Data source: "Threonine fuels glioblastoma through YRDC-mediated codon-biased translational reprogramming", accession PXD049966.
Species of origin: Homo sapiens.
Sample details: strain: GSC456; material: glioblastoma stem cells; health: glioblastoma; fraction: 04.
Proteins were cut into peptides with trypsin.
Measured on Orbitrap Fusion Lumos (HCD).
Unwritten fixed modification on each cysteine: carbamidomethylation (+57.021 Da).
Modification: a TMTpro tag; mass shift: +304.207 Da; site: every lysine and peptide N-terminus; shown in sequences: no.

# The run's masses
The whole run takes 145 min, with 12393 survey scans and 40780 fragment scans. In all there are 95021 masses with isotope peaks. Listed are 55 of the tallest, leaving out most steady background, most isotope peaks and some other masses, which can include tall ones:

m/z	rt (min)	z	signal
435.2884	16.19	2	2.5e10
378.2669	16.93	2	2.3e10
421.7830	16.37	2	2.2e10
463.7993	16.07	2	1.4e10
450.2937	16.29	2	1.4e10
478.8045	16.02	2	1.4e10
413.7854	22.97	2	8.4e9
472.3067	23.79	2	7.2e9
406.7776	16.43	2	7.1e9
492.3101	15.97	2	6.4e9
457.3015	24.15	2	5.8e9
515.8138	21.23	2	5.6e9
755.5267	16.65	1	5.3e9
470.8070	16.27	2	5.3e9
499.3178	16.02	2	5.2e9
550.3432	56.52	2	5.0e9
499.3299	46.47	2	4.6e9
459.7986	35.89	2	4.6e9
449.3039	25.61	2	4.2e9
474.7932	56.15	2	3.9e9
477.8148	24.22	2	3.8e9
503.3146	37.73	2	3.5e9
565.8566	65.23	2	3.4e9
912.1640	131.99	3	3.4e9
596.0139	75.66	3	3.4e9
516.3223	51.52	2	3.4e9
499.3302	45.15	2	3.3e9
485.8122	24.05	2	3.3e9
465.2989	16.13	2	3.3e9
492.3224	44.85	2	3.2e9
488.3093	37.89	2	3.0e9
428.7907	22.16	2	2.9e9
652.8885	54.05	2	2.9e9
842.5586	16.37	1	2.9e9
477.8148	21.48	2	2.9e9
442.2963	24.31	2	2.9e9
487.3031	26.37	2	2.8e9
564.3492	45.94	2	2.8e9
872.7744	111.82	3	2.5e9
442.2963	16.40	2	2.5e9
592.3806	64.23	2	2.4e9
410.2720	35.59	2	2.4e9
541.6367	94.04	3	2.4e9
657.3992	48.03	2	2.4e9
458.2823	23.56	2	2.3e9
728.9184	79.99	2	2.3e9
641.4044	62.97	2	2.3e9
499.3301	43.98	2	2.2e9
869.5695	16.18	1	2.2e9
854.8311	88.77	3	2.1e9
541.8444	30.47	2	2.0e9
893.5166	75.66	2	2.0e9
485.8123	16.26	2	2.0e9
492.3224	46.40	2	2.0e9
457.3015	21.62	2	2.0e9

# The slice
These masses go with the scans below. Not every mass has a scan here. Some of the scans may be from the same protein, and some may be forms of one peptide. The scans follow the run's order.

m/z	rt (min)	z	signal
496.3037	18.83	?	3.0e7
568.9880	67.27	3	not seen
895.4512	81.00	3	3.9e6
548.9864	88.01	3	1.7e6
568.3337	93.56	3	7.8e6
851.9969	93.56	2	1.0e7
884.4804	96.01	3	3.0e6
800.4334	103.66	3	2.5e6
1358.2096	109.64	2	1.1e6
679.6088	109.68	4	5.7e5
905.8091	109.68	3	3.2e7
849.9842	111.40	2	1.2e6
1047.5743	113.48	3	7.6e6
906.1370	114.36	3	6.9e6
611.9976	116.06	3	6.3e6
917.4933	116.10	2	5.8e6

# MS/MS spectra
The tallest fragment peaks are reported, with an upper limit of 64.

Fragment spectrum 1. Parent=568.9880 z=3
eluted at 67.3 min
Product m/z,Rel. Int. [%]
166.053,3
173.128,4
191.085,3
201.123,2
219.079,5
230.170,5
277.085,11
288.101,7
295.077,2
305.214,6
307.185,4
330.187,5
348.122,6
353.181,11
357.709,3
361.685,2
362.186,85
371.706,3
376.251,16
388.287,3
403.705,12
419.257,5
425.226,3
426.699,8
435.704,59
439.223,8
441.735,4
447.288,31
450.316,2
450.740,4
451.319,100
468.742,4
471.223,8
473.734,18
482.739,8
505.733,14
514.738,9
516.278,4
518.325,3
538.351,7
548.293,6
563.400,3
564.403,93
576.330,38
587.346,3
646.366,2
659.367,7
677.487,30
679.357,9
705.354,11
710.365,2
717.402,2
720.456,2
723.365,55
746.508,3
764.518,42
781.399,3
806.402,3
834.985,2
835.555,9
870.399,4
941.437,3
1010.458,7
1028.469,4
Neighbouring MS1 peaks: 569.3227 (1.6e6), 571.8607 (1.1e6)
Likeliest peptide: AAEM[Oxidation]M[Oxidation]ASLLK [confident, 99%]
Peak annotations:
173.13 int SL-CO
191.09 int M[Oxidation]A-CO
201.12 int SL
219.08 int M[Oxidation]A
277.09 int EM[Oxidation]
295.08 int M[Oxidation]M[Oxidation]
305.21 tag ion
348.12 int AEM[Oxidation]
376.25 b1
447.29 b2
451.32 y1
564.40 y2
576.33 b3
659.37 b4-CH4SO
677.49 y3
705.35 b4-H2O
723.37 b4
746.51 y4-H2O
764.52 y4
806.40 b5-CH4SO
835.56 y5
870.40 b5
941.44 b6
1010.46 b7-H2O
1028.47 b7

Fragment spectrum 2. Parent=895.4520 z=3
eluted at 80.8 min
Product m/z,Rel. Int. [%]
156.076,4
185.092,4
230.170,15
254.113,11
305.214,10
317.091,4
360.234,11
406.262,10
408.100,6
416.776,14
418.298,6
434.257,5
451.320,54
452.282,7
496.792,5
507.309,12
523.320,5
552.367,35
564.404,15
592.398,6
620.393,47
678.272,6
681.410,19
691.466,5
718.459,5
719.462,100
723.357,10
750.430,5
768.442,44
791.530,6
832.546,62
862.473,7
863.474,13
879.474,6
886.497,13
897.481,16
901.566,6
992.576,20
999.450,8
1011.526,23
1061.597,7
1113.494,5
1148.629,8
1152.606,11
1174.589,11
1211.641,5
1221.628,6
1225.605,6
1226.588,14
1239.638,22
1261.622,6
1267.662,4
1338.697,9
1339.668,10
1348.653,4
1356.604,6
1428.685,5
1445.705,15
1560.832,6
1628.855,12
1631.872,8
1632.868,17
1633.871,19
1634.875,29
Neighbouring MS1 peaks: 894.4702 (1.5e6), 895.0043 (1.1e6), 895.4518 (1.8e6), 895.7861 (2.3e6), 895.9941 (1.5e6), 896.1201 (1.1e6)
Likeliest peptide: TTIVICCSPSSYNESETK [confident, 99%]
Peak annotations:
185.09 int SP
305.21 tag ion
406.26 b1
408.10 int CCS
451.32 y1
507.31 b2
552.37 y2
592.40 a3
620.39 b3
678.27 int PSSYNE
681.41 y3
691.47 a4
719.46 b4
723.36 y10(2+)
750.43 y4-H2O
768.44 y4
832.55 b5
879.47 y5-H2O
897.48 y5
992.58 b6
1011.53 y6
1152.61 b7
1174.59 y7
1211.64 a8
1221.63 b8-H2O
1239.64 b8
1261.62 y8
1348.65 y9
1428.69 y10-NH3
1445.71 y10

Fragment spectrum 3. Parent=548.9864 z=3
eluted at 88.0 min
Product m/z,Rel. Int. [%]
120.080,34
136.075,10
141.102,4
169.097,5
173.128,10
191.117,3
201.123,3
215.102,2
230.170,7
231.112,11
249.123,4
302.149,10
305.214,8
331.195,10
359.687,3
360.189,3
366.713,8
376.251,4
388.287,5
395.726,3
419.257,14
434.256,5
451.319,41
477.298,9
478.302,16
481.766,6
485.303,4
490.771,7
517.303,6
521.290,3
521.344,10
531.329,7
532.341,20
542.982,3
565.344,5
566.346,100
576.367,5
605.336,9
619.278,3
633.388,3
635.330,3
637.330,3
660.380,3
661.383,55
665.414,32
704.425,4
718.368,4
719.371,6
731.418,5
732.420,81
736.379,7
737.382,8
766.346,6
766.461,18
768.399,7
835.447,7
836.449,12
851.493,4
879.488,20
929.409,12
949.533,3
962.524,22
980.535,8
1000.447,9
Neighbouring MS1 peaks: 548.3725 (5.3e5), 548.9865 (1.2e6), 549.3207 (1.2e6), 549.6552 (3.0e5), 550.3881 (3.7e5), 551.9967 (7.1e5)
Likeliest peptide: NLEAFTVDK [confident, 99%]
Peak annotations:
120.08 immonium F
173.13 int TV-CO
201.12 int TV
215.10 int VD
231.11 int FT-H2O
249.12 int FT
305.21 tag ion
419.26 b1
451.32 y1
532.34 b2
542.98 precursor-H2O(3+)
566.35 y2
605.34 y8-NH3(2+)
633.39 a3
661.38 b3
665.41 y3
704.43 a4
732.42 b4
766.46 y4
851.49 a5
879.49 b5
962.52 b6-H2O
980.54 b6

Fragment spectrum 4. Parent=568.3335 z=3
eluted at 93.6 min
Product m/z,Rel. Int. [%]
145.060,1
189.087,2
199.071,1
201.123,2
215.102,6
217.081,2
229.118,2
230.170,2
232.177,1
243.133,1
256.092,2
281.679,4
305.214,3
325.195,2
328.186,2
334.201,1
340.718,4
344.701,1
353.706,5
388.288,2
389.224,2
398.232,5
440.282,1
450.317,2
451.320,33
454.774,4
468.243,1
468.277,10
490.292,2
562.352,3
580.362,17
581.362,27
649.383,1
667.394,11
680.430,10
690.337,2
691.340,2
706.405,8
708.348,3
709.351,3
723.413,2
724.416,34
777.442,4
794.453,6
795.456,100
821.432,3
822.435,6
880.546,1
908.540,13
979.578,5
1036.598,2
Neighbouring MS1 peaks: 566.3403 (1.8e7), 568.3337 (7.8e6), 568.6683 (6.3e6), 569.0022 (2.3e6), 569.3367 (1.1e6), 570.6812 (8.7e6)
Likeliest peptide: YLVDLAGSEK [confident, 99%]
Peak annotations:
145.06 int GS
189.09 int SE-CO
199.07 int SE-H2O
201.12 int DL-CO
215.10 int VD
217.08 int SE
229.12 int DL
281.68 y2-H2O(2+)
305.21 tag ion
325.20 y3-H2O(2+)
328.19 int LVD
334.20 y3(2+)
353.71 y4-H2O(2+)
389.22 y5-H2O(2+)
398.23 y5(2+)
440.28 a1
451.32 y1
454.77 y6(2+)
468.28 b1
562.35 y2-H2O
580.36 y2
581.36 b2
649.38 y3-H2O
667.39 y3
680.43 b3
706.41 y4-H2O
724.42 y4
777.44 b4-H2O
795.46 b4
880.55 a5
908.54 b5
979.58 b6
1036.60 b7

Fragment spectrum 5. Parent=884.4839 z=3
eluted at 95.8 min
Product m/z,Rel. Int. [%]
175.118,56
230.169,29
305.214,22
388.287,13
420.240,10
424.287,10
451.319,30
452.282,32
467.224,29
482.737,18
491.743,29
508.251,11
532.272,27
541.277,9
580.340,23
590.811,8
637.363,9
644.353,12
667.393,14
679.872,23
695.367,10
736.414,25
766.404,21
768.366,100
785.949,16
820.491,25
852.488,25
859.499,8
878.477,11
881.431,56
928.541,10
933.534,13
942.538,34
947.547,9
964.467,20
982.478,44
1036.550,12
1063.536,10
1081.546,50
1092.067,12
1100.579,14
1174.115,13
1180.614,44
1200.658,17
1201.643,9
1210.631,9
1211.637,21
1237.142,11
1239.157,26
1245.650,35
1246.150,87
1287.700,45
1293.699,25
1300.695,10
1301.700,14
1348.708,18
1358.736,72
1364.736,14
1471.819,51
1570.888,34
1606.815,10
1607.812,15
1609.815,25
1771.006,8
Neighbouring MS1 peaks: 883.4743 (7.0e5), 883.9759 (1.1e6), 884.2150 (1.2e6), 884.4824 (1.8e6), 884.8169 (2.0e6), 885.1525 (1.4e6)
Likeliest peptide: FQGEDTVVIASKPYAFDR [confident, 99%]
Peak annotations:
175.12 y1
305.21 tag ion
424.29 a1
452.28 b1
508.25 y4
580.34 b2
637.36 b3
644.35 y8(2+)
679.87 y9(2+)
736.41 y10(2+)
766.40 b4
768.37 y6
785.95 y11(2+)
878.48 precursor-H2O(3+)
881.43 b5
933.53 b12-H2O(2+)
942.54 b12(2+)
964.47 b6-H2O
982.48 b6
1036.55 y16(2+)
1063.54 b7-H2O
1081.55 b7
1092.07 y17-NH3(2+)
1100.58 y17(2+)
1180.61 b8
1200.66 y7
1239.16 b17(2+)
1287.70 y8
1293.70 b9
1358.74 y9
1364.74 b10
1471.82 y10
1570.89 y11
1771.01 y13

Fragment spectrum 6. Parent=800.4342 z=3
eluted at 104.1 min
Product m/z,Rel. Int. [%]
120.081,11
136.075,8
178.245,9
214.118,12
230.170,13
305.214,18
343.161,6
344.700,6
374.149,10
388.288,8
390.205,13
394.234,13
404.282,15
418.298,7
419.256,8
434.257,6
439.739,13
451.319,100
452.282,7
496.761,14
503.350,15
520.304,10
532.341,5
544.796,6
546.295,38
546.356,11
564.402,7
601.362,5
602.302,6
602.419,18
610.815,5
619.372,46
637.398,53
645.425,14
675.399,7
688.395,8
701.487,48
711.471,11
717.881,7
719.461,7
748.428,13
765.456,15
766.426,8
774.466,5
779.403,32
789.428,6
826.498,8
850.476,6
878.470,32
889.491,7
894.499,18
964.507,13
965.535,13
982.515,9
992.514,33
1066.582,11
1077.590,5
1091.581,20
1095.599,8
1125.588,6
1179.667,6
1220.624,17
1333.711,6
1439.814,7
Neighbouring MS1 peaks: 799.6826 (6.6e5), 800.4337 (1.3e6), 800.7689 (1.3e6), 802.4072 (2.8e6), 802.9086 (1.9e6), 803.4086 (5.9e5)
Likeliest peptide: NTVCVNVELTAEQWK [confident, 99%]
Peak annotations:
214.12 int VN
305.21 tag ion
343.16 int NVE
374.15 int CVN
419.26 b1
451.32 y1
520.30 b2
601.36 b3-H2O
619.37 b3
637.40 y2
748.43 y3-NH3
765.46 y3
779.40 b4
850.48 a5
878.47 b5
894.50 y4
965.54 y5
982.52 y14-NH3(2+)
992.51 b6
1066.58 y6
1091.58 b7
1179.67 y7
1220.62 b8
1333.71 b9

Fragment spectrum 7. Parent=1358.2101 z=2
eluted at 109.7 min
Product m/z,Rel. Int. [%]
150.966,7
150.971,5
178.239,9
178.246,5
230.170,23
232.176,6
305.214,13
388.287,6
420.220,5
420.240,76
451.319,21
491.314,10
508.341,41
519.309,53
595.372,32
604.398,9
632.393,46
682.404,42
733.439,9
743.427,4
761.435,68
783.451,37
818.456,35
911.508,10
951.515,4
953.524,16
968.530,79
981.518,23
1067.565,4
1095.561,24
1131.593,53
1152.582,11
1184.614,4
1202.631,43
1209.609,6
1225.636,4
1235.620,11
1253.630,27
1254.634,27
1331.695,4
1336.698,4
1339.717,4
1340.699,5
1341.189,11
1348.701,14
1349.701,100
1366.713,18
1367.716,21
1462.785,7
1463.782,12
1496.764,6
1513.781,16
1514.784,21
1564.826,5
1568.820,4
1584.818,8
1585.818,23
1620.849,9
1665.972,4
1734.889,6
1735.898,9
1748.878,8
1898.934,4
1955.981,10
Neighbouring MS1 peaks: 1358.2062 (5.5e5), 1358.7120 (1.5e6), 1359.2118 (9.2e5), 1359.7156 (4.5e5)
Likeliest peptide: DVLEGYNGTIFAYGQTSSGK [confident, 99%]
Peak annotations:
305.21 tag ion
420.24 b1
451.32 y1
491.31 a2
508.34 y2
519.31 b2
595.37 y3
604.40 a3
632.39 b3
682.40 y4
733.44 a4
743.43 b4-H2O
761.44 b4
783.45 y5
818.46 b5
911.51 y6
953.52 a6
968.53 y7
981.52 b6
1067.57 a7
1095.56 b7
1131.59 y8
1152.58 b8
1184.61 y9-H2O
1202.63 y9
1225.64 a9
1235.62 b9-H2O
1253.63 b9
1254.63 b9+i
1331.70 y10-H2O
1348.70 b10-H2O
1349.70 y10
1366.71 b10
1367.72 b10+i
1462.79 y11
1463.78 y11+i
1496.76 b11-NH3
1513.78 b11
1514.78 b11+i
1584.82 b12
1620.85 y13
1734.89 y14
1735.90 y14+i

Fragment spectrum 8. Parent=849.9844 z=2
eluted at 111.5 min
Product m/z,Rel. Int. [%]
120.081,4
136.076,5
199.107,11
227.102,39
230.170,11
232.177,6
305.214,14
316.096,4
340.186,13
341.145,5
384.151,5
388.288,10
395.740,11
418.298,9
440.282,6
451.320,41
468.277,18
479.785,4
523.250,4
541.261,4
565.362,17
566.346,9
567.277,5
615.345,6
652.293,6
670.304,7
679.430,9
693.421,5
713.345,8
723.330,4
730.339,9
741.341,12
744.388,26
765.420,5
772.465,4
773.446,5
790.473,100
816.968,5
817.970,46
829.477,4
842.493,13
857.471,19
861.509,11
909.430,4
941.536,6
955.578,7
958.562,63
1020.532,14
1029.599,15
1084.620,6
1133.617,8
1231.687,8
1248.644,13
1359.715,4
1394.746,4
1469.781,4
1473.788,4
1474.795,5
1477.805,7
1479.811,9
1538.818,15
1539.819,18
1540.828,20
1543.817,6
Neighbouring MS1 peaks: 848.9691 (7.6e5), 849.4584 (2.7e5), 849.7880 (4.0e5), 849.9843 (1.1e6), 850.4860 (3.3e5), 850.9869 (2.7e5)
Likeliest peptide: YFEIYLDK [confident, 99%]
Peak annotations:
120.08 immonium F
136.08 immonium Y
305.21 tag ion
440.28 a1
451.32 y1
468.28 b1
566.35 y2
615.35 b2
679.43 y3
744.39 b3
829.48 a4
842.49 y4
857.47 b4
955.58 y5
1020.53 b5
1084.62 y6
1133.62 b6
1231.69 y7
1248.64 b7

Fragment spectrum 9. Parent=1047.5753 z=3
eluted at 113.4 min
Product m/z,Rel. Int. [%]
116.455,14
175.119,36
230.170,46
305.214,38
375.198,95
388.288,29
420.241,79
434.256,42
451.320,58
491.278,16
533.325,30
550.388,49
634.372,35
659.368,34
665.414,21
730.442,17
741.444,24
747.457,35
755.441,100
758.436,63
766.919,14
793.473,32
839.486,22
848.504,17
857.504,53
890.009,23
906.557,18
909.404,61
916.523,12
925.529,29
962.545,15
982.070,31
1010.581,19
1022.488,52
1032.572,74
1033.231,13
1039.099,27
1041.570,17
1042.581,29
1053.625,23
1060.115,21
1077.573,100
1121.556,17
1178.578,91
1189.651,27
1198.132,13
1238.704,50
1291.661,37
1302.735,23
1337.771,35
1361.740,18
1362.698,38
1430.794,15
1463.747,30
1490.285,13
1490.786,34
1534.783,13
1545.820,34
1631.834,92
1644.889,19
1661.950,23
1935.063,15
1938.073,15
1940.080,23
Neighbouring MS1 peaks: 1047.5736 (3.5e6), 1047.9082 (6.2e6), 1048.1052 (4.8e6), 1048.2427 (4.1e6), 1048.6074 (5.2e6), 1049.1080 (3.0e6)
Likeliest peptide: DITLTNDKPATAIGVIGNFTDAER [confident, 99%]
Peak annotations:
175.12 y1
305.21 tag ion
375.20 y3
420.24 b1
533.33 b2
634.37 b3
747.46 b4
755.44 b8(2+)
839.49 b10(2+)
848.50 b5
890.01 b11(2+)
909.40 y8
916.52 b12-H2O(2+)
925.53 b12(2+)
962.55 b6
982.07 b13(2+)
1010.58 b14(2+)
1022.49 y9
1032.57 y17(2+)
1041.57 precursor-H2O(3+)
1060.12 b15(2+)
1077.57 b7
1121.56 y10
1178.58 y11
1291.66 y12
1362.70 y13
1463.75 y14
1534.78 y15
1631.83 y16

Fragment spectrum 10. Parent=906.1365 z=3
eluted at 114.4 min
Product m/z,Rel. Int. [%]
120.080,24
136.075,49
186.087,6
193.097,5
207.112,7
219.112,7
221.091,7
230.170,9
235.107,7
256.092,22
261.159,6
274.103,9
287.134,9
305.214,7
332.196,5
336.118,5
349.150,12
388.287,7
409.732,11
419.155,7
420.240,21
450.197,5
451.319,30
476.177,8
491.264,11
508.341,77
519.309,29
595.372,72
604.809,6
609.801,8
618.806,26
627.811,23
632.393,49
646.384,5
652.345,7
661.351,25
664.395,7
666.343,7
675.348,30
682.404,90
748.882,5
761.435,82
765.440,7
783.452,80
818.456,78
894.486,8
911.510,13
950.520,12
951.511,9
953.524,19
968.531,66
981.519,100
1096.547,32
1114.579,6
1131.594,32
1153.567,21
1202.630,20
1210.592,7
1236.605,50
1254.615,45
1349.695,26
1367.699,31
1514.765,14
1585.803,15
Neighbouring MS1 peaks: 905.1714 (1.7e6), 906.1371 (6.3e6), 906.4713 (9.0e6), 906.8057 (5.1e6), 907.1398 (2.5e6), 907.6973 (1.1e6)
Relative to scan 7, the neutral mass is about 0.98 Da heavier. The peaks in common include scan 7's y3, y4, y5, y6, y7, y8, y9 and y10. Moved by the same mass: scan 7's b7 to 1096.55, b8 to 1153.57, b9 to 1254.62, b10 to 1367.70, b11 to 1514.77.
Likeliest peptide: DVLEGYN[Deamidated]GTIFAYGQTSSGK [confident, 99%]
Peak annotations:
120.08 immonium F
136.08 immonium Y
186.09 int GQ
193.10 int GY-CO
207.11 int AY-CO
219.11 int FA
221.09 int GY
235.11 int AY
256.09 int N[Deamidated]GT-H2O
261.16 int IF
274.10 int N[Deamidated]GT
287.13 int GQT
305.21 tag ion
332.20 int IFA
336.12 int GYN[Deamidated]
349.15 int YGQ
420.24 b1
450.20 int YGQT
451.32 y1
508.34 y2
519.31 b2
595.37 y3
632.39 b3
664.40 y4-H2O
666.34 y10-H2O(2+)
675.35 y10(2+)
682.40 y4
761.44 b4
765.44 y5-H2O
783.45 y5
818.46 b5
894.49 y6-NH3
911.51 y6
950.52 y7-H2O
951.51 y7-NH3
953.52 a6
968.53 y7
981.52 b6
1096.55 b7
1131.59 y8
1153.57 b8
1202.63 y9
1236.61 b9-H2O
1254.62 b9
1349.70 y10
1367.70 b10
1514.77 b11
1585.80 b12

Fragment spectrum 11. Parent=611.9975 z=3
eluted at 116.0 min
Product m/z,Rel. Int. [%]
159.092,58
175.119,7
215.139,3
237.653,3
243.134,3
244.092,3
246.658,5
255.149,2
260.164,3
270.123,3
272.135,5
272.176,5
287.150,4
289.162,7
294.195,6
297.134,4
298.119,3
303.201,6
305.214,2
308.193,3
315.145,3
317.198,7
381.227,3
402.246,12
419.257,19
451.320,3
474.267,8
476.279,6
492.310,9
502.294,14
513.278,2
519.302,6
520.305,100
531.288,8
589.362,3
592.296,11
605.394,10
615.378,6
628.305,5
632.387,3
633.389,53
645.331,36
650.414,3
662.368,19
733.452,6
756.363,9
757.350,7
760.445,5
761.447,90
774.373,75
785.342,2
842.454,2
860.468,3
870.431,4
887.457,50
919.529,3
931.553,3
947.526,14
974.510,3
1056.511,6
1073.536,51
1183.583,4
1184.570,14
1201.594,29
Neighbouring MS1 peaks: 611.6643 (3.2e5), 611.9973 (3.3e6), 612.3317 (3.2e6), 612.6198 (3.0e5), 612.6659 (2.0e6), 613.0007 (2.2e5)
Likeliest peptide: NTIQWLENELNR [confident, 99%]
Peak annotations:
159.09 immonium W
175.12 y1
215.14 int TI
243.13 int LE
244.09 int EN
272.14 y2-NH3
287.15 int QW-CO
289.16 y2
305.21 tag ion
315.15 int QW
402.25 y3
419.26 b1
492.31 a2
502.29 b2-H2O
513.28 y4-H2O
520.31 b2
531.29 y4
592.30 y9-H2O(2+)
605.39 a3
615.38 b3-H2O
628.31 y5-NH3
633.39 b3
645.33 y5
733.45 a4
756.36 y6-H2O
757.35 y6-NH3
761.45 b4
774.37 y6
870.43 y7-NH3
887.46 y7
919.53 a5
947.53 b5
1056.51 y8-NH3
1073.54 y8
1183.58 y9-H2O
1184.57 y9-NH3
1201.59 y9

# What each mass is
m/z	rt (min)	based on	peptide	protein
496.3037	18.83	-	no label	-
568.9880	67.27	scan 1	AAEM[Oxidation]M[Oxidation]ASLLK	KIF5B
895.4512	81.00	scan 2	TTIVICCSPSSYNESETK	KIF5B
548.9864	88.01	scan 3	NLEAFTVDK	KIF5B
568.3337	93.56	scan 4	YLVDLAGSEK	KIF5B (or a close relative)
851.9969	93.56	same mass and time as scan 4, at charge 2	YLVDLAGSEK	KIF5B (or a close relative)
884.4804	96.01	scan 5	FQGEDTVVIASKPYAFDR	KIF5B
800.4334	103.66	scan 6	NTVCVNVELTAEQWK	KIF5B
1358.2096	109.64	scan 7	DVLEGYNGTIFAYGQTSSGK	KIF5B (or a close relative)
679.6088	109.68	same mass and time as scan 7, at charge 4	DVLEGYNGTIFAYGQTSSGK	KIF5B (or a close relative)
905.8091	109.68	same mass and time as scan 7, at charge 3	DVLEGYNGTIFAYGQTSSGK	KIF5B (or a close relative)
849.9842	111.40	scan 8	YFEIYLDK	KIF5B (or a close relative)
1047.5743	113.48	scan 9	DITLTNDKPATAIGVIGNFTDAER	KIF5B
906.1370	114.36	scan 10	DVLEGYN[Deamidated]GTIFAYGQTSSGK	KIF5B (or a close relative)
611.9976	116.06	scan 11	NTIQWLENELNR	KIF5B
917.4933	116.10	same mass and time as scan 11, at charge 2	NTIQWLENELNR	KIF5B

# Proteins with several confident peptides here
- Scans 1, 2, 3, 4, 5, 6, 7, 8, 9, 10 and 11: 10 peptides of Kinesin-1 heavy chain (KIF5B, P33176). These scans cover residues 33-50, 72-91, 134-141, 228-237, 296-313, 327-341, 356-367, 386-418 and 551-560 of its 963 residues. 3 of the peptides could also come from a close relative.